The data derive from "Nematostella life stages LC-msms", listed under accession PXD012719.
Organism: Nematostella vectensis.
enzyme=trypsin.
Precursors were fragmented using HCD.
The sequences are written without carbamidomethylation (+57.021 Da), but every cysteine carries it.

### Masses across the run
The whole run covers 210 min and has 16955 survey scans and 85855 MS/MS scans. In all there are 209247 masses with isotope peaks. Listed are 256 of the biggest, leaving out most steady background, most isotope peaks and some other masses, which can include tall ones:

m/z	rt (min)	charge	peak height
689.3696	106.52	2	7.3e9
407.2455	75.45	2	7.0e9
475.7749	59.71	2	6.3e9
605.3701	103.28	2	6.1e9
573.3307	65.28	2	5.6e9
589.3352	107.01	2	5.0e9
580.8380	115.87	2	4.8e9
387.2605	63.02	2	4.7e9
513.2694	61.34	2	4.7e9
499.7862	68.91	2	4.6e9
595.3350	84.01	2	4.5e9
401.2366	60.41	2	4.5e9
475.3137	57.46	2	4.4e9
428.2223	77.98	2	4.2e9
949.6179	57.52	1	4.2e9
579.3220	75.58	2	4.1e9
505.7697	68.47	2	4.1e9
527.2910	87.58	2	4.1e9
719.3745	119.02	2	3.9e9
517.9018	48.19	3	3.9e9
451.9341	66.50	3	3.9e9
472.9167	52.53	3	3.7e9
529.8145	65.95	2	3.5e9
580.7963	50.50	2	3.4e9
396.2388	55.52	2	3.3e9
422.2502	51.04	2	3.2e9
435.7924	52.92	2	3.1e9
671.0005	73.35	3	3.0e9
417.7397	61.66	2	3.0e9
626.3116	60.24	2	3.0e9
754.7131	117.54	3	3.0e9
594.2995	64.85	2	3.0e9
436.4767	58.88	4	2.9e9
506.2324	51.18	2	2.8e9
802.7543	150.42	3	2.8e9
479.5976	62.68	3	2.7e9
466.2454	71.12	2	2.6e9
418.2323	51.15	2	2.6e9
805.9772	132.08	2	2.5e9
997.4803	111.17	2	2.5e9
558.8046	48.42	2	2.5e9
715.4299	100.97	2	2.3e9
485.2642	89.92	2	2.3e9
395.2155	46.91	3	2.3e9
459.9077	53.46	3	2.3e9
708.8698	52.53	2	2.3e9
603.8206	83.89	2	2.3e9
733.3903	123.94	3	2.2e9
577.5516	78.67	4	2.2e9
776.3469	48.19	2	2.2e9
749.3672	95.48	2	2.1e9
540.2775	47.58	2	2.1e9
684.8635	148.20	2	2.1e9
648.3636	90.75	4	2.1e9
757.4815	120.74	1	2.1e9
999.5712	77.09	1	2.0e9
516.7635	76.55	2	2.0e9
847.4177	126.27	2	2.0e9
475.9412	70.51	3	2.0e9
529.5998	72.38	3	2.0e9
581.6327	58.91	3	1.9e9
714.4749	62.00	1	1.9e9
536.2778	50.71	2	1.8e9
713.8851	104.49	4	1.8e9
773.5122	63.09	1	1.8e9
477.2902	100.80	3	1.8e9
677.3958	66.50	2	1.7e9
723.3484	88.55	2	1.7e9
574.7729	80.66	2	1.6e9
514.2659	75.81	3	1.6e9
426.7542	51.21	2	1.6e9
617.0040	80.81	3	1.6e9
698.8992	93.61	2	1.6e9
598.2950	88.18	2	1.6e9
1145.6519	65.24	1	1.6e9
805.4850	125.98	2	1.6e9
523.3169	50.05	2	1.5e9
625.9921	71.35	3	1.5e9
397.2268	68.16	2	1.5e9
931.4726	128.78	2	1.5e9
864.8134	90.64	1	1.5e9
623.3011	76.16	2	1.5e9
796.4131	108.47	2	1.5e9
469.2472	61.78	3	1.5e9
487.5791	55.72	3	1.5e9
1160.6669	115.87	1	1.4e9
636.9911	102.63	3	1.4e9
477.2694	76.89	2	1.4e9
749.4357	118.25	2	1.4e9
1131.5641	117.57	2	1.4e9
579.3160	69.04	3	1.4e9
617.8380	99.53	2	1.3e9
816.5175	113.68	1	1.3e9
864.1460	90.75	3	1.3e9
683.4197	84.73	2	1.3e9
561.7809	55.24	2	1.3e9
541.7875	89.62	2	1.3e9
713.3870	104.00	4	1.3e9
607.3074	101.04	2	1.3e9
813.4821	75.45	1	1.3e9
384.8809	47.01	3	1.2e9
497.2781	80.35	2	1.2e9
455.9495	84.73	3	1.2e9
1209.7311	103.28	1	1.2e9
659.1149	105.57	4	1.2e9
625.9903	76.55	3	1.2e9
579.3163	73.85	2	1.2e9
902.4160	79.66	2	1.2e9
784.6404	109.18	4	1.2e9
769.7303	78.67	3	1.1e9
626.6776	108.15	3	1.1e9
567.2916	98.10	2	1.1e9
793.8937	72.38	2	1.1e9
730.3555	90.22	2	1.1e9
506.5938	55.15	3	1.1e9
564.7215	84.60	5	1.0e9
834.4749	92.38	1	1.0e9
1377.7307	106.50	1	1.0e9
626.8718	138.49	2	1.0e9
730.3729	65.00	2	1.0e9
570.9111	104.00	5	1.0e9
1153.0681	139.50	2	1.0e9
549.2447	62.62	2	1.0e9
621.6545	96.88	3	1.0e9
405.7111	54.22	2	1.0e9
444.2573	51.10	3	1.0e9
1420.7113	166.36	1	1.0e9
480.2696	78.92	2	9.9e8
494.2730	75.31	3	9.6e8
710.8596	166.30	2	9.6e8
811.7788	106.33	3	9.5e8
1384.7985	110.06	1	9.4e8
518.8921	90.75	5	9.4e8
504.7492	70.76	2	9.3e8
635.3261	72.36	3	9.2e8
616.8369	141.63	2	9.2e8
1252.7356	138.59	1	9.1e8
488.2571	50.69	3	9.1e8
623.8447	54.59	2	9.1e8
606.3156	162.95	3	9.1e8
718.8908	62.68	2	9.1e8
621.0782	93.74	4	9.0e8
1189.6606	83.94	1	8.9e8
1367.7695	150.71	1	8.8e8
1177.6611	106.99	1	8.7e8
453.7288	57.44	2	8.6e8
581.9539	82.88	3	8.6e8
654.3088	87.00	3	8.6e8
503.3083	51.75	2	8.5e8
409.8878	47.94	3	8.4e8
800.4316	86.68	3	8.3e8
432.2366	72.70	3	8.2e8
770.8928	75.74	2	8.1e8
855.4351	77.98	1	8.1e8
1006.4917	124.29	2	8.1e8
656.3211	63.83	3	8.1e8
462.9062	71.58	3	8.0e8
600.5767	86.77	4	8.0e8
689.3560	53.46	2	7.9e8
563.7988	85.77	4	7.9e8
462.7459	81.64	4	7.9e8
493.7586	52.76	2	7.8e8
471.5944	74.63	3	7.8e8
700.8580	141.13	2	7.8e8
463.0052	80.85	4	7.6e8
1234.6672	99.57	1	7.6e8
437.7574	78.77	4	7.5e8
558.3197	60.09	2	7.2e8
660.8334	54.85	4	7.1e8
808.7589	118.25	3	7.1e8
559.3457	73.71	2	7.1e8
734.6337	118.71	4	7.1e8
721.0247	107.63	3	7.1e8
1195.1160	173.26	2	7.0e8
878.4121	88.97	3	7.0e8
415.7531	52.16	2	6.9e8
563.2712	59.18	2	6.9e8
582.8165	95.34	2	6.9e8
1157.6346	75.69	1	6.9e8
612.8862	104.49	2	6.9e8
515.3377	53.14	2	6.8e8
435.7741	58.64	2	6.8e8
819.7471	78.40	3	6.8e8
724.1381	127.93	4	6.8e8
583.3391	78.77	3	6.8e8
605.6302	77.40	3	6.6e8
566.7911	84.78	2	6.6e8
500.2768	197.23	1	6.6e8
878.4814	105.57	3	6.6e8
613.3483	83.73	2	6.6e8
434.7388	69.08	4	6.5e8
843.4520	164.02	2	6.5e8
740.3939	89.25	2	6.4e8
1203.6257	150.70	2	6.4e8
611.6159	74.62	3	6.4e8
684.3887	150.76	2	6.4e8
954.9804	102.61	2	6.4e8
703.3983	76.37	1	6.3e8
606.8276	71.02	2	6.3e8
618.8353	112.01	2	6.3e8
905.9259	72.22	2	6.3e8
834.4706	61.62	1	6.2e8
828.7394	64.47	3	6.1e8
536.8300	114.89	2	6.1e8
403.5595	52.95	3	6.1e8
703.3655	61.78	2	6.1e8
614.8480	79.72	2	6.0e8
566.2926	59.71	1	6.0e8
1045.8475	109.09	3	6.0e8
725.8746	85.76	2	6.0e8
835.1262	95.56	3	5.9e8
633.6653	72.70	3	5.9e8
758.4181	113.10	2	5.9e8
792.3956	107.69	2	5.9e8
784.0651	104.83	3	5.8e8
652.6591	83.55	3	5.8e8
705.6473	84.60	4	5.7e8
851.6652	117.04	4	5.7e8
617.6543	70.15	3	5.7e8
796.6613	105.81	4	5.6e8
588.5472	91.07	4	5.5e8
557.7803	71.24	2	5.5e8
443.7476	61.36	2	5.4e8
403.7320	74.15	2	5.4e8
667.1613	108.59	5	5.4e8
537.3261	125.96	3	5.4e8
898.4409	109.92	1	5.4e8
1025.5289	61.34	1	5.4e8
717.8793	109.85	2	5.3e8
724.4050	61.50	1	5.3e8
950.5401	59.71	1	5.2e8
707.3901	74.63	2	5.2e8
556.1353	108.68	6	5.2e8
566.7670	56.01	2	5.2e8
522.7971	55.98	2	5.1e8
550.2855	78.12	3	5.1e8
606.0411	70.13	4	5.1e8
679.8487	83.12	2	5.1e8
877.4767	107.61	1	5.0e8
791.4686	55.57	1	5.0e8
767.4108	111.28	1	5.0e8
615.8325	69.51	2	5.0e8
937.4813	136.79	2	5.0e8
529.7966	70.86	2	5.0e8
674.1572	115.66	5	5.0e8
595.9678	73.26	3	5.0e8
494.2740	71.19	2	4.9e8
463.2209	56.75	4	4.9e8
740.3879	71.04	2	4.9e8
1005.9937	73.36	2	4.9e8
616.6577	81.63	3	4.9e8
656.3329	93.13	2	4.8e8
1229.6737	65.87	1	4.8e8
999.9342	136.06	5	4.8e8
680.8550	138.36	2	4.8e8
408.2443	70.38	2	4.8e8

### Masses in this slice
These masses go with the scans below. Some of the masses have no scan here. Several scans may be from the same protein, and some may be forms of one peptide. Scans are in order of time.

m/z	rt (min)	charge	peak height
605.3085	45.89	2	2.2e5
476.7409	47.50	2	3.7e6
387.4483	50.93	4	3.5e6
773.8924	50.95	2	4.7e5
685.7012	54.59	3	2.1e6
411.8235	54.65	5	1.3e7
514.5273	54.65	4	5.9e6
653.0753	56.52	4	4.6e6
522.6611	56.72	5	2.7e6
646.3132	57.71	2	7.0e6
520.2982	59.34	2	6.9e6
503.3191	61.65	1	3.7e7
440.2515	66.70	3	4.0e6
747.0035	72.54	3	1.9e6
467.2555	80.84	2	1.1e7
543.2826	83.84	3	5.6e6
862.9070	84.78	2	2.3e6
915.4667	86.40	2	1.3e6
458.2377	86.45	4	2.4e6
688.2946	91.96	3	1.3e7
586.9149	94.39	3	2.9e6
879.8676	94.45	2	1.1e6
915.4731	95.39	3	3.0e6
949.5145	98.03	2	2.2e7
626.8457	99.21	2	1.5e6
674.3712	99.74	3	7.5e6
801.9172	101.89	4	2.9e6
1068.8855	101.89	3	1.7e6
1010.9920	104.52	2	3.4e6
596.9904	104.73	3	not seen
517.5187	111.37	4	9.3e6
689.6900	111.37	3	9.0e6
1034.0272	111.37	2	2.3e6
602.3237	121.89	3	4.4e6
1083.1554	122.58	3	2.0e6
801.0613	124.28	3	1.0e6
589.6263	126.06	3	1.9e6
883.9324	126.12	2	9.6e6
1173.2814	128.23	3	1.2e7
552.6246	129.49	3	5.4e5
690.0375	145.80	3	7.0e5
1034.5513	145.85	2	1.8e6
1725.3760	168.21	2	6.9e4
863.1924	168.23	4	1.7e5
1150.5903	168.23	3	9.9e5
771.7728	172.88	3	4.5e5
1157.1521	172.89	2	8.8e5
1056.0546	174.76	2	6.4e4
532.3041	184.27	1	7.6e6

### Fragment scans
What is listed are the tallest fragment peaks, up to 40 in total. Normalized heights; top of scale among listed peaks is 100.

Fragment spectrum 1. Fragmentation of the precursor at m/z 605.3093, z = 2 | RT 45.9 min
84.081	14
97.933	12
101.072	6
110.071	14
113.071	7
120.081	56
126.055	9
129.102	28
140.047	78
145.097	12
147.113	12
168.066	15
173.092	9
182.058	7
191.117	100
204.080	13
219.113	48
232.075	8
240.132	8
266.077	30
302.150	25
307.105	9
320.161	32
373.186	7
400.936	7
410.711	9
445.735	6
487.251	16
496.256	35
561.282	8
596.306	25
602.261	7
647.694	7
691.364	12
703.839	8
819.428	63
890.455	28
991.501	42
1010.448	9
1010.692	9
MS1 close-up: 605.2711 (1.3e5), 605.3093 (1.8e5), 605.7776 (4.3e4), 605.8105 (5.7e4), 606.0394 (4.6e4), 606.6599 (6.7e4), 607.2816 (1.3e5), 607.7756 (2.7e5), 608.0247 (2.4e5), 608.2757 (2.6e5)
Ion assignments: 84.08: imm K-NH3, 120.08: imm F, 129.10: y1-H2O, 145.10: internal TA-CO, 147.11: y1, 173.09: internal TA, 191.12: a2, 219.11: b2, 302.15: b3-H2O, 320.16: b3, 373.19: b4-H2O, 445.74: y9^2+, 487.25: y10-H2O^2+, 496.26: y10^2+, 561.28: y11-NH3^2+, 596.31: precursor-H2O^2+, 691.36: y6, 819.43: y8, 890.46: y9, 991.50: y10
Top hit: AFTAGADATKEK
Assignment confidence: very likely
From: Uncharacterized protein (NEMVEDRAFT_v1g240344, A7RS81)

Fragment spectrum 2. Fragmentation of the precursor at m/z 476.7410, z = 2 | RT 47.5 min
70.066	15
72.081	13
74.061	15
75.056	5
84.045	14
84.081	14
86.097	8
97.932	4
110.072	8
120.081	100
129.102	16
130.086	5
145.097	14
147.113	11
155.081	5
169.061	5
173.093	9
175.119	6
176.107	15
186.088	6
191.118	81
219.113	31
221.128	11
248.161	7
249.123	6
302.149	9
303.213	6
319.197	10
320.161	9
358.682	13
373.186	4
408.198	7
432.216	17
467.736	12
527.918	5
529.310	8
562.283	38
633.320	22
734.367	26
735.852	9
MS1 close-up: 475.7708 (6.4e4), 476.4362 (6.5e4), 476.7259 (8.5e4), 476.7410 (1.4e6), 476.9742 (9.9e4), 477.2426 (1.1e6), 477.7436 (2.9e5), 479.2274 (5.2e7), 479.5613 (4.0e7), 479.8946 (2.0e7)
Against scan 1, this peptide measures about 257.14 Da lighter. Recurring here: scan 1's b2, b3 and y1. Moved by the same mass: that scan's y8 to 562.28 (y6 here), y9 to 633.32 (y7 here), y10 to 734.37 (y8 here).
Ion assignments: 74.06: imm T, 84.08: imm K-NH3, 120.08: imm F, 129.10: y1-H2O, 130.09: y1-NH3, 145.10: internal TA-CO, 147.11: y1, 155.08: internal TA-H2O, 173.09: internal TA, 191.12: a2, 219.11: b2, 221.13: internal FT-CO, 248.16: y2, 249.12: internal FT, 302.15: b3-H2O, 319.20: y3, 320.16: b3, 358.68: y8-H2O^2+, 373.19: b4-H2O, 432.22: y9-H2O^2+, 467.74: precursor-H2O^2+, 562.28: y6, 633.32: y7, 734.37: y8
Top hit: AFTAGADATK
Assignment confidence: near certain
From: Uncharacterized protein (NEMVEDRAFT_v1g240344, A7RS81)

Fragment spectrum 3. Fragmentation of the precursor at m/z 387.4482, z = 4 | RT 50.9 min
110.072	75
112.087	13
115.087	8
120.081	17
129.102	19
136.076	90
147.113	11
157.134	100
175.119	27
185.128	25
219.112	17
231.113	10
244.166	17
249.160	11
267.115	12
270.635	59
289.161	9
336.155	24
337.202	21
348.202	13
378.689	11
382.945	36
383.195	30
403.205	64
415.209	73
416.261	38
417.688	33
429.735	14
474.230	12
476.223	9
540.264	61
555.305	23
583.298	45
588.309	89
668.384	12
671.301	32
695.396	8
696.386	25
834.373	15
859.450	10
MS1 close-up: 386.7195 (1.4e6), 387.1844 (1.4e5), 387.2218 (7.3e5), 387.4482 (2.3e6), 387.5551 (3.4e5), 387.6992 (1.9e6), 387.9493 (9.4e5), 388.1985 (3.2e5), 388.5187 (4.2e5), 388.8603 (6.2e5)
Ion assignments: 110.07: imm H, 112.09: imm R-NH3, 120.08: imm F, 136.08: imm Y, 157.13: internal AI-CO, 175.12: y1, 185.13: internal AI, 270.64: y4^2+, 289.16: y2, 336.16: y5^2+, 348.20: b6-H2O^2+, 382.95: precursor-H2O^4+, 383.20: precursor-NH3^4+, 403.21: y3, 415.21: b3-NH3, 417.69: y6^2+, 429.74: b7-H2O^2+, 474.23: y7^2+, 540.26: y4, 583.30: b5-NH3, 671.30: y5, 695.40: b6-H2O, 696.39: b6-NH3, 834.37: y6, 859.45: b7-NH3
Top hit: QFRPAIYMHNNR
Assignment confidence: near certain
From: Uridine diphosphate glucose pyrophosphatase NUDT14 (NEMVEDRAFT_v1g170741, A7SHP4)

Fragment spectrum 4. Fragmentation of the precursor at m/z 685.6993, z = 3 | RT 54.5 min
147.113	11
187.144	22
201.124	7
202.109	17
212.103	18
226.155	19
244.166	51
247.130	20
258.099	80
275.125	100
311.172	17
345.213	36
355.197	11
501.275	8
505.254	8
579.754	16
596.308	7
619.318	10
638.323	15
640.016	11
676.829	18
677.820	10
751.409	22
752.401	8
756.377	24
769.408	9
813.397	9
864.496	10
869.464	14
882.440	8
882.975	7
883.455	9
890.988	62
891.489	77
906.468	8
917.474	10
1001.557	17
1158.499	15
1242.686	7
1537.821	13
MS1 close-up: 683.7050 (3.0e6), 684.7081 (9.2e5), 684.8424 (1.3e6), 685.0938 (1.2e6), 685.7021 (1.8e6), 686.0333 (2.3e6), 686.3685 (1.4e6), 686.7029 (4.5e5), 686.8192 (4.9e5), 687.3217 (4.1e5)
Ion assignments: 147.11: y1, 212.10: internal PN, 226.16: y2-H2O, 244.17: y2, 247.13: a2, 275.13: b2, 311.17: internal PNV, 355.20: y3-H2O, 501.28: y4, 596.31: b10^2+, 638.32: y5, 640.02: y16^3+, 751.41: y6, 769.41: b13-NH3^2+, 813.40: b7, 864.50: y7, 890.99: y15^2+, 891.49: y15^2+ M+1, 906.47: b15^2+, 1001.56: y8, 1242.69: y10, 1537.82: b13-NH3
Top hit: HHPNVVELQHILHQEPK
Assignment confidence: near certain
From: Protein kinase domain-containing protein (NEMVEDRAFT_v1g228964, A7RXS1)

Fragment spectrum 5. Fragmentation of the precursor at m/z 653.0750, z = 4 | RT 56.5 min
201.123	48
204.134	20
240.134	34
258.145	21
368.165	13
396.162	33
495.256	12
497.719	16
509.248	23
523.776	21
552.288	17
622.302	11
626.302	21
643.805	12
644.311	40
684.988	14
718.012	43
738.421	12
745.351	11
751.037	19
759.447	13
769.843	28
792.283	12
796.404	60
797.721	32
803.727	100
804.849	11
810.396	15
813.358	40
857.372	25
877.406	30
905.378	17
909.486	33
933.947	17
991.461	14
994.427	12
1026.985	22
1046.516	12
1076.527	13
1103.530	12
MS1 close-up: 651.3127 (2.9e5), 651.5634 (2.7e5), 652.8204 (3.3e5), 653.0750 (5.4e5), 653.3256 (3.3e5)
Ion assignments: 201.12: b2, 204.13: y2, 240.13: b3-H2O, 258.15: b3, 497.72: y10^2+, 684.99: y21^3+, 718.01: y22^3+, 751.04: y23^3+, 769.84: y16^2+, 803.73: y25^3+, 804.85: y17-NH3^2+, 813.36: y17^2+, 857.37: y9, 877.41: y18^2+, 933.95: y19^2+, 991.46: y20^2+, 994.43: y10, 1026.99: y21^2+
Top hit: SLGTVVADLKSPTSTSAHGESHGAN(deam)GK
Assignment confidence: very likely
From: Uncharacterized protein (NEMVEDRAFT_v1g240344, A7RS81)

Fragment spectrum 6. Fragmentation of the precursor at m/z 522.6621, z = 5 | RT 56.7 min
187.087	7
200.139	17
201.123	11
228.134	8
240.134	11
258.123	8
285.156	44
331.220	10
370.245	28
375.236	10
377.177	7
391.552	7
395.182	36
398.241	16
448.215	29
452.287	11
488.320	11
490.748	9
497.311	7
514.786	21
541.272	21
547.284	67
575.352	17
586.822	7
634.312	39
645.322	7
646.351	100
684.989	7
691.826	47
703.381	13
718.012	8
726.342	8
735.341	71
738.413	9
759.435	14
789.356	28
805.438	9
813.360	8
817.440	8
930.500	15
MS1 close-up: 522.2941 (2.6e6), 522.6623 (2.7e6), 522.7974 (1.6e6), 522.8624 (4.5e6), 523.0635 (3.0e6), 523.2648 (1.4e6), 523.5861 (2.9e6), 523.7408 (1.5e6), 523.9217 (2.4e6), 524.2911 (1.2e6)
Same neutral mass and time as scan 5, whose b2, y17^2+, y21^3+ and y22^3+ are here too. So this is probably the same peptide, although on its own this scan gives no match.
Ion assignments: nothing assigned
Top hit: no peptide assigned

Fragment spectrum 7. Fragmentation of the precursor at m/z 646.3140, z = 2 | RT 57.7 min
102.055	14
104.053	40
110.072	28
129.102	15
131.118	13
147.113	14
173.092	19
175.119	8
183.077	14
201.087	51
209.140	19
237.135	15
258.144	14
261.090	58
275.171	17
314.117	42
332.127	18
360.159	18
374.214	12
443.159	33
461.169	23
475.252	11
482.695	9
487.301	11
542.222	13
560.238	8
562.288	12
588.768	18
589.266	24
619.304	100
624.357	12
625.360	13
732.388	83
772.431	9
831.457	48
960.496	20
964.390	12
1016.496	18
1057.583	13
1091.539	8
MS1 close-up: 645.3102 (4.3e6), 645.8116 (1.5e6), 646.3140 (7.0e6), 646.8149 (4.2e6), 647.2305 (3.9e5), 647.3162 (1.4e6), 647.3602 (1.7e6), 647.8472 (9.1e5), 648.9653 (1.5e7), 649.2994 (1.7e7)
Ion assignments: 102.06: a1, 104.05: imm M, 129.10: y1-H2O, 147.11: y1, 173.09: a2, 183.08: b2-H2O, 201.09: b2, 258.14: y2-NH3, 261.09: internal ME, 275.17: y2, 314.12: b3-H2O, 332.13: b3, 360.16: internal MEV, 443.16: b4-H2O, 461.17: b4, 475.25: y4, 542.22: b5-H2O, 560.24: b5, 562.29: y5, 619.30: y6, 732.39: y7, 831.46: y8, 960.50: y9, 1091.54: y10
Top hit: EAMEVIGSAEQK
Assignment confidence: near certain
From: Uncharacterized protein (NEMVEDRAFT_v1g240344, A7RS81)

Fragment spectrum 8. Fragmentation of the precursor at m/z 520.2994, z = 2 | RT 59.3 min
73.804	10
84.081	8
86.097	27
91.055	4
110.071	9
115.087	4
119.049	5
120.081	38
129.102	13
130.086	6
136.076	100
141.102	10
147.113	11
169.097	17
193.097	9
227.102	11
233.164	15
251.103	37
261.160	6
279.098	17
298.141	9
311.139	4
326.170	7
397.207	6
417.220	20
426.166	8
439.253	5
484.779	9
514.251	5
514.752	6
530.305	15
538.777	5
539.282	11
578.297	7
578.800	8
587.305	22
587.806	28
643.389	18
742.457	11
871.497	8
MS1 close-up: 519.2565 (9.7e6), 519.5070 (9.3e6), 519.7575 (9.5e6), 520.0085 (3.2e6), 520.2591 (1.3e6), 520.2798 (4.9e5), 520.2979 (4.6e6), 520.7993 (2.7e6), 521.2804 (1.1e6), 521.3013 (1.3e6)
Ion assignments: 86.10: imm L/I, 141.10: a2, 169.10: b2, 298.14: b3, 326.17: internal PEV, 397.21: b4, 417.22: y4, 439.25: internal PEVL, 484.78: y9^2+, 530.31: y5, 643.39: y6, 742.46: y7, 871.50: y8
Top hit: APEVLLGGQR
Assignment confidence: near certain
From: Protein kinase domain-containing protein (NEMVEDRAFT_v1g228964, A7RXS1)

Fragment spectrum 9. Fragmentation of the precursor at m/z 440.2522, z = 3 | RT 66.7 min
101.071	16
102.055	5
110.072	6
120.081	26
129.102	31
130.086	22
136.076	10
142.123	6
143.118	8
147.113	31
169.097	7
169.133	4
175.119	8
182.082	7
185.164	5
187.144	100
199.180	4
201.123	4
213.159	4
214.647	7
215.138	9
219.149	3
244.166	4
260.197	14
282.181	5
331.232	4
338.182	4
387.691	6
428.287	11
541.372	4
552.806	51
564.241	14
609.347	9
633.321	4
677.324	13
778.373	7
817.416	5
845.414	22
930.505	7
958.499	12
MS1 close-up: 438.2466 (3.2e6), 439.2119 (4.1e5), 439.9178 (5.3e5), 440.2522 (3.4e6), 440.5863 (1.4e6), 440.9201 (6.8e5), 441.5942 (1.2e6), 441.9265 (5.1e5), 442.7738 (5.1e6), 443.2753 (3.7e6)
Ion assignments: 102.06: imm E, 129.10: y1-H2O, 130.09: y1-NH3, 136.08: imm Y, 147.11: y1, 169.10: internal PA, 187.14: a2, 214.65: y4^2+, 215.14: b2, 260.20: y2, 282.18: internal LPA, 331.23: y3, 428.29: y4, 541.37: y5, 552.81: y9^2+, 564.24: internal YRED, 609.35: y10^2+, 778.37: b6
Top hit: TIYREDLPALK
Assignment confidence: near certain
From: Echinoderm microtubule-associated protein-like 6 (NEMVEDRAFT_v1g83511, A7RIZ6)

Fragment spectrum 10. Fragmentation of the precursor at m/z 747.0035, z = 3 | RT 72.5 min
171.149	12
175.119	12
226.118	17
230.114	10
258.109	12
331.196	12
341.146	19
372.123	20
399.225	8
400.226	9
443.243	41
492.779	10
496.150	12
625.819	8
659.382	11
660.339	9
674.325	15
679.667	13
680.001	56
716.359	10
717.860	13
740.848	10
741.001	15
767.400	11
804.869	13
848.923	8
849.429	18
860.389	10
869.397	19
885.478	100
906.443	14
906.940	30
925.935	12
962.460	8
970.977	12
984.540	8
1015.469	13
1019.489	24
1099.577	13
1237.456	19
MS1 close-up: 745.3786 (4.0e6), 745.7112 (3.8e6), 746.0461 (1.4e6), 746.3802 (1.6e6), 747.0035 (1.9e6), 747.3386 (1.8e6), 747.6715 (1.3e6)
Ion assignments: 175.12: y1, 230.11: a2, 258.11: b2, 341.15: internal PEN, 372.12: b3-NH3, 443.24: y7^2+, 492.78: y8^2+, 496.15: internal CGYD, 659.38: y5, 660.34: y11^2+, 741.00: precursor-H2O^3+, 804.87: y13^2+, 860.39: y14-H2O^2+, 869.40: y14^2+, 885.48: y7, 925.94: y15^2+, 984.54: y8, 1099.58: y9, 1237.46: b10-H2O
Top hit: QEMLEECGYDVPENKIER
Assignment confidence: near certain
From: Uridine diphosphate glucose pyrophosphatase NUDT14 (NEMVEDRAFT_v1g170741, A7SHP4)

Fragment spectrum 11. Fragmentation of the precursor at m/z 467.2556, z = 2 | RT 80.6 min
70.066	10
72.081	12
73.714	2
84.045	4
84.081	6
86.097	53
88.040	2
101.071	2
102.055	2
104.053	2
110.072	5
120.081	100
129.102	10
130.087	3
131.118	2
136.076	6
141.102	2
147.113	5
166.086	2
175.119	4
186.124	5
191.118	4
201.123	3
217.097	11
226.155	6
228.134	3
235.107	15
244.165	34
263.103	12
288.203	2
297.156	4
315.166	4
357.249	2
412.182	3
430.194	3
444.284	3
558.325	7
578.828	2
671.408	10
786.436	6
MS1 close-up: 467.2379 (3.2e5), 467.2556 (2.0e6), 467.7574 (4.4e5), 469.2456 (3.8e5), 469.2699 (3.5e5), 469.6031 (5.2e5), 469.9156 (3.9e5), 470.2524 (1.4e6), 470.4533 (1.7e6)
Ion assignments: 70.07: imm P, 84.08: imm K-NH3, 86.10: imm L/I, 88.04: imm D, 120.08: imm F, 129.10: y1-H2O, 130.09: y1-NH3, 147.11: y1, 201.12: internal SL, 226.16: y2-H2O, 228.13: internal IN, 235.11: a2, 244.17: y2, 263.10: b2, 297.16: internal INS-H2O, 315.17: internal INS, 357.25: y3, 430.19: internal DINS, 444.28: y4, 558.33: y5, 671.41: y6, 786.44: y7
Top hit: FDINSLPK
Assignment confidence: near certain
From: Protein kinase domain-containing protein (NEMVEDRAFT_v1g228964, A7RXS1)

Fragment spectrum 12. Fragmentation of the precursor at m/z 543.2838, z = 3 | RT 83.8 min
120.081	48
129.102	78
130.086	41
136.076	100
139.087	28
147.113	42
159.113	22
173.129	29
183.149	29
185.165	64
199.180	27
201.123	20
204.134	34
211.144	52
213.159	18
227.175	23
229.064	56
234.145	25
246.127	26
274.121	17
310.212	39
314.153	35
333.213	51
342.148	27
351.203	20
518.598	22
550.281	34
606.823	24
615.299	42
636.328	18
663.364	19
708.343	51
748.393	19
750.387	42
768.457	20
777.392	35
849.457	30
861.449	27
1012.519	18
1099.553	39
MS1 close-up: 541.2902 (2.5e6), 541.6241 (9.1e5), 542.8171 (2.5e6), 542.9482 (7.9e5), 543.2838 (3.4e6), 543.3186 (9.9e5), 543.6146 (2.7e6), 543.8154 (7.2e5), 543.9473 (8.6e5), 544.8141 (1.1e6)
Ion assignments: 120.08: imm F, 185.17: a2, 213.16: b2, 615.30: y11^2+, 636.33: y4, 708.34: y13^2+
Top hit: VISVGGGDHAVFQWR
Assignment confidence: toss-up
From: Echinoderm microtubule-associated protein-like 6 (NEMVEDRAFT_v1g83511, A7RIZ6), if the peptide is right

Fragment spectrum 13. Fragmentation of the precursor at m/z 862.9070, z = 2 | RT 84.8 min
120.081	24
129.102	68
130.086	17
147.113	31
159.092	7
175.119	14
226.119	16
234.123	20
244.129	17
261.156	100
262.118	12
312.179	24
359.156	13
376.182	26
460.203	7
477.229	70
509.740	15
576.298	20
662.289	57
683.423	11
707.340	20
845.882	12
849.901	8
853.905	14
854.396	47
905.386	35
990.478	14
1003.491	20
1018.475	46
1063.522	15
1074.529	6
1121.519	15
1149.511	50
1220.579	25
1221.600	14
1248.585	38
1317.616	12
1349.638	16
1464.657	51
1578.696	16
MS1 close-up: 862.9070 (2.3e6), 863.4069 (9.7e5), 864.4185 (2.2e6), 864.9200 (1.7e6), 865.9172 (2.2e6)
Ion assignments: 120.08: imm F, 129.10: y1-H2O, 130.09: y1-NH3, 147.11: y1, 159.09: imm W, 244.13: y2-NH3, 261.16: y2, 359.16: y3-NH3, 376.18: y3, 460.20: y4-NH3, 477.23: y4, 509.74: b8^2+, 576.30: y5, 662.29: b5, 707.34: y6, 853.91: precursor-H2O^2+, 854.40: precursor-NH3^2+, 905.39: b7, 990.48: a8, 1018.48: b8, 1063.52: y9, 1121.52: a9, 1149.51: b9, 1220.58: a10, 1248.59: b10, 1349.64: b11, 1464.66: b12, 1578.70: b13
Top hit: RFENDGWLMVTDNK
Assignment confidence: likely

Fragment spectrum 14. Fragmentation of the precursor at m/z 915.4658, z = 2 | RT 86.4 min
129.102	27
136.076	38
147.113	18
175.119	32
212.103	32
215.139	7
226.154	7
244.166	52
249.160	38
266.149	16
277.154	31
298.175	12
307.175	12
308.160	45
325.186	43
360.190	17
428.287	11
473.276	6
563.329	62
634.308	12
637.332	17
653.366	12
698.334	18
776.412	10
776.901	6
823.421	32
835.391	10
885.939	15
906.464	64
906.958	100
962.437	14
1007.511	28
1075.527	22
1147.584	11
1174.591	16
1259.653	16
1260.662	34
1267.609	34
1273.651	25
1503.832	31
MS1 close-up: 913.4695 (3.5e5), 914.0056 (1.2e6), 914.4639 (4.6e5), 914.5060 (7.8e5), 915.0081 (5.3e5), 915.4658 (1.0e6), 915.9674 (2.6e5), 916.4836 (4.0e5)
Ion assignments: 175.12: y1, 563.33: y4, 634.31: b11^2+, 698.33: b12^2+, 823.42: b7, 906.46: precursor-H2O^2+, 906.96: precursor-NH3^2+, 1007.51: y8, 1267.61: b11
Top hit: RPLFHGDSEIDQLFR
Assignment confidence: very likely
From: Protein kinase domain-containing protein (NEMVEDRAFT_v1g228964, A7RXS1)

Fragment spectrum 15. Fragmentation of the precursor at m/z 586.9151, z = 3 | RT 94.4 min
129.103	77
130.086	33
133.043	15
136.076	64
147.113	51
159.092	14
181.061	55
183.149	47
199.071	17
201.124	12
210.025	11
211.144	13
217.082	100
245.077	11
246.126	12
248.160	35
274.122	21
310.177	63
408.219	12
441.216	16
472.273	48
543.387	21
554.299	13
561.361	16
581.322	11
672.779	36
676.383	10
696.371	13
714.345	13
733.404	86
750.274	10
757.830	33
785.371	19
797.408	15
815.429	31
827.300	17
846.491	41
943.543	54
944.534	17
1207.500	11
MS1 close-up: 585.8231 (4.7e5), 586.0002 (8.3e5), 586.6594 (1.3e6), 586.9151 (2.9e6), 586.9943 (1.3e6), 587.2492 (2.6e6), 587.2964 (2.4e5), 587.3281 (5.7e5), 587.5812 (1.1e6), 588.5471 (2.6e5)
Ion assignments: 129.10: y1-H2O, 130.09: y1-NH3, 133.04: imm C(cam), 136.08: imm Y, 147.11: y1, 217.08: a2, 245.08: b2, 246.13: internal CL-CO, 274.12: internal CL, 310.18: y2, 441.22: y3, 554.30: y4, 672.78: y10^2+, 757.83: y12^2+, 785.37: y6, 827.30: b7, 1207.50: y9
Top hit: DEGLHCDFACLMYK
Assignment confidence: near certain
From: Uncharacterized protein (NEMVEDRAFT_v1g242355, A7S2C0)

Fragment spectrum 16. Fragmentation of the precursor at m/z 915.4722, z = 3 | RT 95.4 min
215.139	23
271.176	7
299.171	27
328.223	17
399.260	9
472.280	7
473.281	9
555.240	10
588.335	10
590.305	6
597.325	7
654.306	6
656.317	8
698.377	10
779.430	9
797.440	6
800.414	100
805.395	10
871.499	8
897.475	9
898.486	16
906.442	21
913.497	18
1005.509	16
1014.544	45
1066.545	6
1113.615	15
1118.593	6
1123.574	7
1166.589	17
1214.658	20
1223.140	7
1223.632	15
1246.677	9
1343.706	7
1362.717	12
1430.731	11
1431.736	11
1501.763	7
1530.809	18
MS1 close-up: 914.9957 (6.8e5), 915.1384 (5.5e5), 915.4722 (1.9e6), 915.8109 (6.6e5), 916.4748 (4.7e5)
Ion assignments: nothing assigned
Top hit: no peptide assigned
A peptide near this m/z would explain some peaks: TILASETVTIPDNVEVK, 2+, precursor 915.00. Ions: 215.14: b2, 328.22: b3, 399.26: b4, 588.34: y5, 800.41: y7, 913.50: y8, 1014.54: y9, 1113.62: y10, 1214.66: y11, 1343.71: y12, 1430.73: y13

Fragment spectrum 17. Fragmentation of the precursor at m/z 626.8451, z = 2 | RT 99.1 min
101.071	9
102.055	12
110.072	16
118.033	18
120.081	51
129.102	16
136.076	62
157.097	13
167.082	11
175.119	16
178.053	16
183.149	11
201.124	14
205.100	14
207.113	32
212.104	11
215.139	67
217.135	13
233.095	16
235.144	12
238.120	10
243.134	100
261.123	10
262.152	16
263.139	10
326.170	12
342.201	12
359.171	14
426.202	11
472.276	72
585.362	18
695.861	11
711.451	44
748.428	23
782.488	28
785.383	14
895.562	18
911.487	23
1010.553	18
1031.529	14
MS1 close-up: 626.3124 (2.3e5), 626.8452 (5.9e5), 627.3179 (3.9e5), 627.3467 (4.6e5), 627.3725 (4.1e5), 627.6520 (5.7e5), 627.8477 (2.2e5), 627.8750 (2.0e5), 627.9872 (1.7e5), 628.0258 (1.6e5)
Ion assignments: 102.06: imm E, 129.10: y1-H2O, 136.08: imm Y, 215.14: a2, 235.14: internal VY-CO, 243.13: b2, 263.14: internal VY, 326.17: internal PLD, 342.20: b3, 426.20: internal VYY, 472.28: y4, 585.36: y5, 748.43: y6, 911.49: y7, 1010.55: y8
Top hit: IEVYYLPLDK
Assignment confidence: near certain
From: Uridine diphosphate glucose pyrophosphatase NUDT14 (NEMVEDRAFT_v1g170741, A7SHP4)

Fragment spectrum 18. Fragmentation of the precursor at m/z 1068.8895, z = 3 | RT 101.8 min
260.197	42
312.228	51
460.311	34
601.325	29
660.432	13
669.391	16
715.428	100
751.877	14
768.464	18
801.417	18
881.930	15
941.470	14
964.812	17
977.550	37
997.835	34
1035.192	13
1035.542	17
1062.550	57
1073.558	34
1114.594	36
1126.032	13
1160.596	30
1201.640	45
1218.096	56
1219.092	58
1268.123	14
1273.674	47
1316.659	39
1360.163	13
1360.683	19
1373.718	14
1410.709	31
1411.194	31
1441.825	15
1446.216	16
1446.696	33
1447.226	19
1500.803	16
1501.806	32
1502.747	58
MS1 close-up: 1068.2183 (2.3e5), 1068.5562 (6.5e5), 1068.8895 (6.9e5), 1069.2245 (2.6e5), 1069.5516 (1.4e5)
Ion assignments: 260.20: y2, 312.23: b3, 460.31: y4, 601.33: y11^2+, 660.43: y6, 669.39: b7, 751.88: y13^2+, 768.46: b8, 801.42: b15^2+, 977.55: y9, 1035.19: y28^3+, 1062.55: precursor-NH3^3+, 1114.59: y10, 1201.64: y11, 1218.10: y21^2+, 1316.66: y12, 1360.16: y24^2+, 1410.71: y25^2+, 1446.22: y26^2+, 1502.75: y13
Top hit: VLVATGQVGKDPYICVWDSHSTETVSILK via the M+2 peak
Assignment confidence: near certain
From: Echinoderm microtubule-associated protein-like 6 (NEMVEDRAFT_v1g83511, A7RIZ6)

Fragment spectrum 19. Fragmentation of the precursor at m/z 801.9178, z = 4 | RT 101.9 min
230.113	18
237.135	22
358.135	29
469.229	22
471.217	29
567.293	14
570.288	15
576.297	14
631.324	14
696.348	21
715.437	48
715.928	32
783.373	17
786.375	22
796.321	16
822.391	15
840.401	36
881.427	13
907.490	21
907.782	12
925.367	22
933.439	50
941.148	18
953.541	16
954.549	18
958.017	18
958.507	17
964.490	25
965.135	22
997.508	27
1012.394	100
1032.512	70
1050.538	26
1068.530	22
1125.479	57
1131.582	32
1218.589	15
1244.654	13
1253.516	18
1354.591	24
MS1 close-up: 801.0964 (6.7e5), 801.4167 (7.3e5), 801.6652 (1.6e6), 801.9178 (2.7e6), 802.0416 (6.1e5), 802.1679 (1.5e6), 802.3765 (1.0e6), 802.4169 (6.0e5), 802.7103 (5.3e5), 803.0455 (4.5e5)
Ion assignments: 881.43: y15^2+, 964.49: y26^3+, 997.51: y27^3+
Top hit: VLVATGQVGKDPYICVWDSHSTETVSILK via the M+2 peak
Assignment confidence: long shot
From: Echinoderm microtubule-associated protein-like 6 (NEMVEDRAFT_v1g83511, A7RIZ6), if the peptide is right

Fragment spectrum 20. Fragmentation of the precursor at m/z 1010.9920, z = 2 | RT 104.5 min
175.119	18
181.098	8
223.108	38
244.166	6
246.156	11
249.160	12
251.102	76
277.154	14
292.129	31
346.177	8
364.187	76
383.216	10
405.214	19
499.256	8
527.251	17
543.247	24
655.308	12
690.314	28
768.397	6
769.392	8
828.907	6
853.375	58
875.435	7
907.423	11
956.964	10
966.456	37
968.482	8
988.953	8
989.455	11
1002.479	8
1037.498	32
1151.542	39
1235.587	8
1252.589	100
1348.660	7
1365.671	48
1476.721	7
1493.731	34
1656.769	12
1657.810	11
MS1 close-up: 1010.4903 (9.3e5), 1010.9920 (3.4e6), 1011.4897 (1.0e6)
Ion assignments: 175.12: y1, 223.11: a2, 246.16: y2, 249.16: internal YL-CO, 251.10: b2, 277.15: internal YL, 292.13: internal YQ, 346.18: b3-H2O, 364.19: b3, 383.22: y3, 405.21: internal LYQ, 499.26: a4, 527.25: b4, 543.25: y4, 655.31: b5, 690.31: y5, 768.40: b6, 828.91: y13^2+, 853.38: y6, 966.46: y7, 1037.50: y8, 1151.54: y9, 1252.59: y10, 1365.67: y11, 1493.73: y12
Top hit: SYLYQITNAIYFCHAR via the M+1 peak
Assignment confidence: near certain
From: Protein kinase domain-containing protein (NEMVEDRAFT_v1g228964, A7RXS1)

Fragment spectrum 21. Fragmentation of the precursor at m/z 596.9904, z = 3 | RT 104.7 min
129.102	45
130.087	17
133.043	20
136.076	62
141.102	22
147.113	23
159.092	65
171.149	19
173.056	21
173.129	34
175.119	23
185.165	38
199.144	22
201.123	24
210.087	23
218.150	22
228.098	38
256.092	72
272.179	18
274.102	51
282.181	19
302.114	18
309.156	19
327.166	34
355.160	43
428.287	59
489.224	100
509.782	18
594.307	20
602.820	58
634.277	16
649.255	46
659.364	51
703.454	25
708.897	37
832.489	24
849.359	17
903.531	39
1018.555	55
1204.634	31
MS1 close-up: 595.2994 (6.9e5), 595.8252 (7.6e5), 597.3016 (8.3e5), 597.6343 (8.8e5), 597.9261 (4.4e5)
Ion assignments: 129.10: y1-H2O, 130.09: y1-NH3, 147.11: y1, 159.09: imm W, 171.15: internal VV-CO, 173.06: b2, 199.14: internal VV, 201.12: y2-NH3, 218.15: y2, 256.09: b3-H2O, 274.10: b3, 282.18: internal PIA, 302.11: internal WD, 355.16: b4-H2O, 428.29: y4, 509.78: y9^2+, 594.31: y10-NH3^2+, 602.82: y10^2+, 659.36: y11^2+, 703.45: y6, 708.90: y12^2+, 832.49: y7, 903.53: y8, 1018.56: y9, 1204.63: y10
Top hit: DGTVVLWDAEFKPIAK
Assignment confidence: near certain
From: Echinoderm microtubule-associated protein-like 6 (NEMVEDRAFT_v1g83511, A7RIZ6)

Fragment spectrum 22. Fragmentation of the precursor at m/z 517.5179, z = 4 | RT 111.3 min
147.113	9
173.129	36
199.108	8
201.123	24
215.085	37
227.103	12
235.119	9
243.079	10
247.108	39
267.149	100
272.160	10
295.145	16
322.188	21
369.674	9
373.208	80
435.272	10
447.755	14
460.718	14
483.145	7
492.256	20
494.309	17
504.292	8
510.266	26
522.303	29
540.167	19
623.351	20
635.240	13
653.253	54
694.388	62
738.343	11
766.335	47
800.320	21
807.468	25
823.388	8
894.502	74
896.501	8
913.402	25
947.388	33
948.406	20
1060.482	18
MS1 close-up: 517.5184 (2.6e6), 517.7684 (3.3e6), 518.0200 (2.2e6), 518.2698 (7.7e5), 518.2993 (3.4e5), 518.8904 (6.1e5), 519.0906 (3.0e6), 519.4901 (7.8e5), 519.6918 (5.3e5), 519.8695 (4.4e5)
Ion assignments: 147.11: y1, 173.13: internal IS-CO, 199.11: internal PE-CO, 201.12: internal IS, 227.10: internal PE, 235.12: internal HP, 267.15: a2, 272.16: internal SLA, 295.15: b2, 322.19: internal ALH, 373.21: y3, 435.27: internal LALH, 447.76: y8^2+, 483.15: internal HDDD, 492.26: y4-H2O, 504.29: y9^2+, 510.27: y4, 623.35: y5, 694.39: y6, 807.47: y7, 894.50: y8, 947.39: b8
Top hit: FFLGHDDDIISLALHPEK
Assignment confidence: near certain
From: Echinoderm microtubule-associated protein-like 6 (NEMVEDRAFT_v1g83511, A7RIZ6)

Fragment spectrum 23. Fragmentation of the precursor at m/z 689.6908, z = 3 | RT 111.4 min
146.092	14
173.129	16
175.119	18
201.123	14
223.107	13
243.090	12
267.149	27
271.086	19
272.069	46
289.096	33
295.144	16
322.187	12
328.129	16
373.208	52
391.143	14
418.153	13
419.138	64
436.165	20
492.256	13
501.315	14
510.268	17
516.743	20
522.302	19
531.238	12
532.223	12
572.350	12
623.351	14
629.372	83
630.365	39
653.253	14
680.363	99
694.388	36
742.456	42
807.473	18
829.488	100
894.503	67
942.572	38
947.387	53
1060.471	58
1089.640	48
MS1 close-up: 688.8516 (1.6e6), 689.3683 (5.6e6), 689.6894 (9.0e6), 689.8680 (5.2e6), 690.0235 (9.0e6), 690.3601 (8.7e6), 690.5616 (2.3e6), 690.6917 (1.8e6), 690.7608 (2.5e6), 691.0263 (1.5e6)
Same neutral mass as scan 22, at another charge and at about the same time. The peaks in common include that scan's b2, b8, y3, y4, y5, y6, y7 and y8.
Ion assignments: 267.15: a2, 295.14: b2, 322.19: internal ALH, 373.21: y3, 492.26: y4-H2O, 510.27: y4, 623.35: y5, 694.39: y6, 807.47: y7, 894.50: y8, 947.39: b8, 1060.47: b9
Top hit: FFLGHDDDIISLALHPEK
Assignment confidence: near certain
From: Echinoderm microtubule-associated protein-like 6 (NEMVEDRAFT_v1g83511, A7RIZ6)

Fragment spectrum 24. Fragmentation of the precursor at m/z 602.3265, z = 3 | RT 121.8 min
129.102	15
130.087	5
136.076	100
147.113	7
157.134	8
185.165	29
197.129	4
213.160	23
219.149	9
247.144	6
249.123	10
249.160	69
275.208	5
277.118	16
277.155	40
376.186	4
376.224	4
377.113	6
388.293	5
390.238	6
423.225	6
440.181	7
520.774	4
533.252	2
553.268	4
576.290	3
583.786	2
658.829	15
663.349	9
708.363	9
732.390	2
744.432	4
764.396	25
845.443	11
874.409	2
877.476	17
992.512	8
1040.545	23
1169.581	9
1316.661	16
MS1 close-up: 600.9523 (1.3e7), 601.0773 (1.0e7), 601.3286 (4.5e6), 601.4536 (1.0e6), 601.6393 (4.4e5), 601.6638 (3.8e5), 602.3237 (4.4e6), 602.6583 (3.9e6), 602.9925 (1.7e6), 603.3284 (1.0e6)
Ion assignments: 129.10: y1-H2O, 130.09: y1-NH3, 136.08: imm Y, 147.11: y1, 185.17: internal LV-CO, 213.16: internal LV, 219.15: internal VF-CO, 247.14: internal VF, 249.12: internal FE-CO, 249.16: a2, 275.21: y2, 277.12: internal FE, 277.16: b2, 376.19: internal VFE, 376.22: internal YLV, 377.11: internal TCD, 388.29: y3, 390.24: b3, 440.18: internal FEY, 520.77: y8^2+, 553.27: internal FEYL, 576.29: y9-H2O^2+, 658.83: y10^2+, 663.35: y5, 708.36: y11^2+, 764.40: y6, 877.48: y7, 1040.55: y8, 1169.58: y9, 1316.66: y10
Top hit: LYLVFEYLTCDLKK
Assignment confidence: very likely
From: Protein kinase domain-containing protein (NEMVEDRAFT_v1g228964, A7RXS1)

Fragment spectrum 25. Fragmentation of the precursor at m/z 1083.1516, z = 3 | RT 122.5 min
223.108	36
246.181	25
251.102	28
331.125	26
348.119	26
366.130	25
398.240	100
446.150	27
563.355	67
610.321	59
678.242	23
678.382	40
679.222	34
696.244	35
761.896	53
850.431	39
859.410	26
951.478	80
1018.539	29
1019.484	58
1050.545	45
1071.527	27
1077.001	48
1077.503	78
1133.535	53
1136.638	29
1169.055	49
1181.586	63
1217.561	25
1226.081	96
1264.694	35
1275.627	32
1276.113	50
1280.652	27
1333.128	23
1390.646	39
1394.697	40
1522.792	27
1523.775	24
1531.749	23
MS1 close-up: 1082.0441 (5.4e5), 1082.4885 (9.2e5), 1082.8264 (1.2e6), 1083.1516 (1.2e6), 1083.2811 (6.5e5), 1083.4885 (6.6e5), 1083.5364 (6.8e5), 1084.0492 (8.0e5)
Ion assignments: 223.11: a2, 246.18: y2, 251.10: b2, 331.13: internal DTN, 348.12: b3-H2O, 366.13: b3, 398.24: internal VNAL, 446.15: internal DTND, 563.36: y5, 678.24: b6-H2O, 678.38: y6, 679.22: b6-NH3, 696.24: b6, 850.43: y8, 951.48: y9, 1019.48: y18^2+, 1050.55: y10, 1077.00: y19^2+, 1077.50: y19^2+ M+1, 1133.54: y20^2+, 1169.06: y21^2+, 1181.59: y11, 1217.56: y22-NH3^2+, 1226.08: y22^2+, 1280.65: y12, 1333.13: y24^2+, 1394.70: y13, 1531.75: y14
Top hit: YSDTNDVNALDACFQHNVMVTGDDFGLVK via the M+2 peak
Assignment confidence: likely
Alternative assignments: YSDTNDVN(deam)ALDACFQHNVMVTGDDFGLVK via the M+1 peak - long shot; YSDTN(deam)DVNALDACFQHNVMVTGDDFGLVK via the M+1 peak - long shot
From: Echinoderm microtubule-associated protein-like 6 (NEMVEDRAFT_v1g83511, A7RIZ6)

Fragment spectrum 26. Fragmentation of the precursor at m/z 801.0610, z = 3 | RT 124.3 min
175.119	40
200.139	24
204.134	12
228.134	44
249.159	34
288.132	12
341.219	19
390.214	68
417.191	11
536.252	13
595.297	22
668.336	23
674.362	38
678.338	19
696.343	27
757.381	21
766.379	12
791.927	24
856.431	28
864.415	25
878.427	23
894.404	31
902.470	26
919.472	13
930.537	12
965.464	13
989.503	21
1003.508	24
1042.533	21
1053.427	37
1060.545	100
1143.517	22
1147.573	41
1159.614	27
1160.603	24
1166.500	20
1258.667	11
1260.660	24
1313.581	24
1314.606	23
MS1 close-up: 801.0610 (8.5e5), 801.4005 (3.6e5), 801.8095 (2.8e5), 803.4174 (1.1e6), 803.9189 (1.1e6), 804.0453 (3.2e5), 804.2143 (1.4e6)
Ion assignments: 204.13: y2, 288.13: internal TW, 390.21: y3, 595.30: b5, 674.36: y6, 678.34: b6-H2O, 696.34: b6, 864.42: b15^2+, 902.47: y8, 965.46: b8-H2O, 1003.51: y9, 1042.53: y10-H2O, 1060.55: y10, 1143.52: b9, 1159.61: y11, 1258.67: y12
Top hit: SIHWATWTCVVGTEVNGIWGK
Assignment confidence: near certain
From: Echinoderm microtubule-associated protein-like 6 (NEMVEDRAFT_v1g83511, A7RIZ6)

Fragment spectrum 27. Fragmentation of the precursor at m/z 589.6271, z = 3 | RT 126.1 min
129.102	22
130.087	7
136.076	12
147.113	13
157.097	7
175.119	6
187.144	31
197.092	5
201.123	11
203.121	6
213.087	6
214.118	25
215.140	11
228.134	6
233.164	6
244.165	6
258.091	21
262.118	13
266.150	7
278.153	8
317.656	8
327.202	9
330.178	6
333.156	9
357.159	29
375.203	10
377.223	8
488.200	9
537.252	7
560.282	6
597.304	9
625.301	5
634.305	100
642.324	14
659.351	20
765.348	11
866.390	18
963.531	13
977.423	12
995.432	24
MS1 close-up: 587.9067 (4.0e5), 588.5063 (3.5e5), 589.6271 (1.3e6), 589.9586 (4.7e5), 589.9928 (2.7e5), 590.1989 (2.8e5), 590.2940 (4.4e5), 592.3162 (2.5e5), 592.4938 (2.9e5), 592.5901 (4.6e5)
Ion assignments: 129.10: y1-H2O, 130.09: y1-NH3, 147.11: y1, 197.09: b2-NH3, 214.12: b2, 228.13: internal NL, 258.09: internal PC, 262.12: internal FN, 278.15: y2, 317.66: y5^2+, 327.20: b3, 333.16: internal FNA, 357.16: internal PCV, 375.20: internal NLF, 377.22: y3, 488.20: internal MPCV, 537.25: y4, 634.31: y5, 642.32: b6-NH3, 659.35: b6, 765.35: y6, 866.39: y7, 977.42: y8-H2O, 995.43: y8
Top hit: VNLFNAIETMPCVMK
Assignment confidence: near certain
From: Uncharacterized protein (NEMVEDRAFT_v1g242355, A7S2C0)

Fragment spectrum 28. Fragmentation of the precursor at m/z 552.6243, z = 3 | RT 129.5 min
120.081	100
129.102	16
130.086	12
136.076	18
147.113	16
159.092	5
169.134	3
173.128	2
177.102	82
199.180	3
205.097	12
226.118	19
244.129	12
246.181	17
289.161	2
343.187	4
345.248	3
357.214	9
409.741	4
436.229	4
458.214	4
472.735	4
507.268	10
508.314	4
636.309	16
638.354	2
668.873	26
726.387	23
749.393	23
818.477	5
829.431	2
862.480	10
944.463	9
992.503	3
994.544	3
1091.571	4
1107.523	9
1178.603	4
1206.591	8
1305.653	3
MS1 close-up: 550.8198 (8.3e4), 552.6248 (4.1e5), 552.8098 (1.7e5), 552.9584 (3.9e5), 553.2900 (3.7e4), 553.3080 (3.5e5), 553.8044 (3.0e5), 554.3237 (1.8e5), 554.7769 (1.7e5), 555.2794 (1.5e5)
Ion assignments: 120.08: imm F, 129.10: y1-H2O, 130.09: y1-NH3, 136.08: imm Y, 147.11: y1, 159.09: imm W, 173.13: y3^2+, 177.10: a2, 205.10: b2, 246.18: y2, 343.19: internal WR, 345.25: y3, 458.21: internal DWR, 508.31: y4, 668.87: y10^2+, 726.39: y11^2+
Top hit: GFDWRPFIEYVVK
Assignment confidence: near certain
From: Nicotinamide N-methyltransferase (NEMVEDRAFT_v1g209258, A7SAG4)

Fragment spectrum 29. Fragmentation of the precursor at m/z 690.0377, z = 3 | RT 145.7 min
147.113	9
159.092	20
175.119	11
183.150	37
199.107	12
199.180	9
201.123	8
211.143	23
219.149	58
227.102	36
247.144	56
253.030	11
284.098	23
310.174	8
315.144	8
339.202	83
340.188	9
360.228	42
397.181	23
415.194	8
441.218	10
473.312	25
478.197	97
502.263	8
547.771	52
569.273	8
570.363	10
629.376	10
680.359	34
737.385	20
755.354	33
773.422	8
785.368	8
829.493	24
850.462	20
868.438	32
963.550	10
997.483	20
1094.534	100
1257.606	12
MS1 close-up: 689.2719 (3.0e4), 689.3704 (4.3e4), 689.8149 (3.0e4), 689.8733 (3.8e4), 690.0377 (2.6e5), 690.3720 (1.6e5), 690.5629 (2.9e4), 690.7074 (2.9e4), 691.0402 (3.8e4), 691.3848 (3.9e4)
Ion assignments: 147.11: y1, 159.09: imm W, 183.15: internal LP-CO, 199.11: internal PE-CO, 211.14: internal LP, 219.15: a2, 227.10: internal PE, 247.14: b2, 310.17: y2, 315.14: internal WQ, 339.20: internal PIQ, 340.19: internal PEI, 360.23: b3, 441.22: y3, 473.31: b4, 502.26: internal PIQY, 547.77: y8^2+, 569.27: y4, 570.36: b5, 755.35: y5, 785.37: internal PEIWQM, 868.44: y6, 997.48: y7, 1094.53: y8, 1257.61: y9
Top hit: FVILPIQYPEIWQMYK
Assignment confidence: near certain
From: a variant or close relative of Uncharacterized protein (NEMVEDRAFT_v1g242355, A7S2C0)

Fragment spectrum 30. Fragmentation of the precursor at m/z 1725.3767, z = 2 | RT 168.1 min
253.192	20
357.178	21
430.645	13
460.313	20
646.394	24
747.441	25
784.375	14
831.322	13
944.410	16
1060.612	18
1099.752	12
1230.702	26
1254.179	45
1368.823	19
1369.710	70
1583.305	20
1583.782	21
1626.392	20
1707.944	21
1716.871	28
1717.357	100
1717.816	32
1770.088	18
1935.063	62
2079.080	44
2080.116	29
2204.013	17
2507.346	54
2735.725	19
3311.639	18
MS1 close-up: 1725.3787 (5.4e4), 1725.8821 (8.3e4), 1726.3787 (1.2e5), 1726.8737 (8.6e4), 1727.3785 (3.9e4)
Ion assignments: 357.18: b4, 460.31: y4, 646.39: y5, 747.44: y6, 784.38: b8, 944.41: b9, 1060.61: y9, 1230.70: y11, 1716.87: precursor-NH3^2+
Top hit: GLDAIQDACPSLMGSPEQVIHGIAEITWVLTK
Assignment confidence: very likely
From: Uncharacterized protein (NEMVEDRAFT_v1g240344, A7RS81)

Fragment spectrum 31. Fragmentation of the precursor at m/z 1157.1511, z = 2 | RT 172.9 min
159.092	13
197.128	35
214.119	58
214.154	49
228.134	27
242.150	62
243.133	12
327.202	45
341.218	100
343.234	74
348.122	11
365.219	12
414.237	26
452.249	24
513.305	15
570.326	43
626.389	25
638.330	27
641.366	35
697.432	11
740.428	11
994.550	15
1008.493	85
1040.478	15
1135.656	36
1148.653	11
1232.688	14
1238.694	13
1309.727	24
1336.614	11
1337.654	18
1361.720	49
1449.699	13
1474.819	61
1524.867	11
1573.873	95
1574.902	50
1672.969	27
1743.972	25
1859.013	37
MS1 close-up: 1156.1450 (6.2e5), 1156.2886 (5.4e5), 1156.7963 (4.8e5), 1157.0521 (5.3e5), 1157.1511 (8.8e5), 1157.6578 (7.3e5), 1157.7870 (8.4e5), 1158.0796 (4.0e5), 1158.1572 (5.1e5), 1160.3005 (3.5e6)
Ion assignments: 197.13: internal PV, 214.12: b2, 243.13: internal IE, 327.20: b3, 343.23: y3, 414.24: internal KDAV, 570.33: b5, 641.37: b6, 697.43: y7-H2O, 740.43: b7, 1148.65: precursor-NH3^2+, 1232.69: y11, 1361.72: y12, 1474.82: y13, 1573.87: y14, 1672.97: y15, 1743.97: y16, 1859.01: y17
Top hit: (carb)-GIIKDAVVIEQEFLTSALPVK
Assignment confidence: very likely
From: Uncharacterized protein (NEMVEDRAFT_v1g242355, A7S2C0)

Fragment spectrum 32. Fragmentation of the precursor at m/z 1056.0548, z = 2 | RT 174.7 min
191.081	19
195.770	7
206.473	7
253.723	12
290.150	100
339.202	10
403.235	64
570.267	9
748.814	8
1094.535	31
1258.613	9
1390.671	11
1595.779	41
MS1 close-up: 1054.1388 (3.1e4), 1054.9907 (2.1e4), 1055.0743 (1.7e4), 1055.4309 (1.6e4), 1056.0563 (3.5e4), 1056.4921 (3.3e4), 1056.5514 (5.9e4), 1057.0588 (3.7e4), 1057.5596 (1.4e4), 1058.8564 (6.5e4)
Ion assignments: 191.08: b1, 290.15: b2, 339.20: internal PIQ, 403.24: b3, 1094.54: y8
Top hit: (carb)-FVILPIQYPEIWQMYK
Assignment confidence: toss-up
From: a variant or close relative of Uncharacterized protein (NEMVEDRAFT_v1g242355, A7S2C0), if the peptide is right

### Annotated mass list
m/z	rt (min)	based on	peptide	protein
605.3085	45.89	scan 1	AFTAGADATKEK	Uncharacterized protein (A7RS81)
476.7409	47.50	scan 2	AFTAGADATK	Uncharacterized protein (A7RS81)
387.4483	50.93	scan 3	QFRPAIYMHNNR	Uridine diphosphate glucose pyrophosphatase NUDT14 (A7SHP4)
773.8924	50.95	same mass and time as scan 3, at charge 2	QFRPAIYMHNNR	Uridine diphosphate glucose pyrophosphatase NUDT14 (A7SHP4)
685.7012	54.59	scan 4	HHPNVVELQHILHQEPK	Protein kinase domain-containing protein (A7RXS1)
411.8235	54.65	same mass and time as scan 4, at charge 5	HHPNVVELQHILHQEPK	Protein kinase domain-containing protein (A7RXS1)
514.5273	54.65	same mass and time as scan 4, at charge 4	HHPNVVELQHILHQEPK	Protein kinase domain-containing protein (A7RXS1)
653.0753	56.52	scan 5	SLGTVVADLKSPTSTSAHGESHGAN(deam)GK	Uncharacterized protein (A7RS81)
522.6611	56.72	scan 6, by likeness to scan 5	SLGTVVADLKSPTSTSAHGESHGAN(deam)GK	Uncharacterized protein (A7RS81)
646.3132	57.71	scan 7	EAMEVIGSAEQK	Uncharacterized protein (A7RS81)
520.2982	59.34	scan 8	APEVLLGGQR	Protein kinase domain-containing protein (A7RXS1)
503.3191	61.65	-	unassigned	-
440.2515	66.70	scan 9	TIYREDLPALK	Echinoderm microtubule-associated protein-like 6 (A7RIZ6)
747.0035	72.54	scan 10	QEMLEECGYDVPENKIER	Uridine diphosphate glucose pyrophosphatase NUDT14 (A7SHP4)
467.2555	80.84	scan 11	FDINSLPK	Protein kinase domain-containing protein (A7RXS1)
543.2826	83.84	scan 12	VISVGGGDHAVFQWR (uncertain)	Echinoderm microtubule-associated protein-like 6 (A7RIZ6), if the peptide is right
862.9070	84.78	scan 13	RFENDGWLMVTDNK (uncertain)	-
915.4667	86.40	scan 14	RPLFHGDSEIDQLFR	Protein kinase domain-containing protein (A7RXS1)
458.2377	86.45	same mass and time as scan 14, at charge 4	RPLFHGDSEIDQLFR	Protein kinase domain-containing protein (A7RXS1)
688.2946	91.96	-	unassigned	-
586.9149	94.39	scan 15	DEGLHCDFACLMYK	Uncharacterized protein (A7S2C0)
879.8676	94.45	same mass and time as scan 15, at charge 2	DEGLHCDFACLMYK	Uncharacterized protein (A7S2C0)
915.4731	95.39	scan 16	unassigned	-
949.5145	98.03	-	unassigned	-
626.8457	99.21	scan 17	IEVYYLPLDK	Uridine diphosphate glucose pyrophosphatase NUDT14 (A7SHP4)
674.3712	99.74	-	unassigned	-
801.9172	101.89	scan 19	VLVATGQVGKDPYICVWDSHSTETVSILK via the M+2 peak (only a guess)	Echinoderm microtubule-associated protein-like 6 (A7RIZ6), if the peptide is right
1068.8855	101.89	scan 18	VLVATGQVGKDPYICVWDSHSTETVSILK via the M+2 peak	Echinoderm microtubule-associated protein-like 6 (A7RIZ6)
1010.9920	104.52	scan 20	SYLYQITNAIYFCHAR via the M+1 peak	Protein kinase domain-containing protein (A7RXS1)
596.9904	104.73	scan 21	DGTVVLWDAEFKPIAK	Echinoderm microtubule-associated protein-like 6 (A7RIZ6)
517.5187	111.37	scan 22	FFLGHDDDIISLALHPEK	Echinoderm microtubule-associated protein-like 6 (A7RIZ6)
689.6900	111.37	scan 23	FFLGHDDDIISLALHPEK	Echinoderm microtubule-associated protein-like 6 (A7RIZ6)
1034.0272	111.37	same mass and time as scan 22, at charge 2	FFLGHDDDIISLALHPEK	Echinoderm microtubule-associated protein-like 6 (A7RIZ6)
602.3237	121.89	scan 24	LYLVFEYLTCDLKK	Protein kinase domain-containing protein (A7RXS1)
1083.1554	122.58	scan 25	YSDTNDVNALDACFQHNVMVTGDDFGLVK via the M+2 peak (uncertain)	Echinoderm microtubule-associated protein-like 6 (A7RIZ6)
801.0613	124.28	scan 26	SIHWATWTCVVGTEVNGIWGK	Echinoderm microtubule-associated protein-like 6 (A7RIZ6)
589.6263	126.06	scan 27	VNLFNAIETMPCVMK	Uncharacterized protein (A7S2C0)
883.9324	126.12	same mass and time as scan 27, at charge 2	VNLFNAIETMPCVMK	Uncharacterized protein (A7S2C0)
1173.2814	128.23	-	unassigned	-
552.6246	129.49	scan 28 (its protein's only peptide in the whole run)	GFDWRPFIEYVVK	Nicotinamide N-methyltransferase (A7SAG4) (rests on one peptide)
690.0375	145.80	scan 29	FVILPIQYPEIWQMYK	a variant or close relative of Uncharacterized protein (A7S2C0)
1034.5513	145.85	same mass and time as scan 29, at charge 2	FVILPIQYPEIWQMYK	a variant or close relative of Uncharacterized protein (A7S2C0)
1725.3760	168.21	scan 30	GLDAIQDACPSLMGSPEQVIHGIAEITWVLTK	Uncharacterized protein (A7RS81)
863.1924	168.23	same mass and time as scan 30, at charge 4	GLDAIQDACPSLMGSPEQVIHGIAEITWVLTK	Uncharacterized protein (A7RS81)
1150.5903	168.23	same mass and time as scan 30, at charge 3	GLDAIQDACPSLMGSPEQVIHGIAEITWVLTK	Uncharacterized protein (A7RS81)
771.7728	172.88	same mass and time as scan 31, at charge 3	(carb)-GIIKDAVVIEQEFLTSALPVK	Uncharacterized protein (A7S2C0)
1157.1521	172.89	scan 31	(carb)-GIIKDAVVIEQEFLTSALPVK	Uncharacterized protein (A7S2C0)
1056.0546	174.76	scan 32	(carb)-FVILPIQYPEIWQMYK (only a guess)	a variant or close relative of Uncharacterized protein (A7S2C0), if the peptide is right
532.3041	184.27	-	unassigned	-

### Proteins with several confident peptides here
- Scans 1, 2, 5, 7 and 30: 5 peptides of Uncharacterized protein (NEMVEDRAFT_v1g240344, A7RS81). These scans cover residues 110-141, 347-358, 396-407 and 430-456 of its 483 residues.
- Scans 3, 10 and 17: 3 peptides of Uridine diphosphate glucose pyrophosphatase NUDT14 (NEMVEDRAFT_v1g170741, A7SHP4). These scans cover residues 62-73, 125-142 and 184-193 of its 222 residues.
- Scans 4, 8, 11, 14, 20 and 24: 6 peptides of Protein kinase domain-containing protein (NEMVEDRAFT_v1g228964, A7RXS1). These scans cover residues 60-90, 106-121, 170-179, 200-214 and 292-299 of its 307 residues.
- Scans 9, 18, 21, 22, 23, 25 and 26: 6 peptides of Echinoderm microtubule-associated protein-like 6 (NEMVEDRAFT_v1g83511, A7RIZ6). These scans cover residues 56-102, 256-271, 494-543 and 645-655 of its 657 residues. Scans 12 and 19 may belong here too.
- Scans 15, 27, 29 and 31: 4 peptides of Uncharacterized protein (NEMVEDRAFT_v1g242355, A7S2C0) or of its close relatives. Scan 32 may belong here too.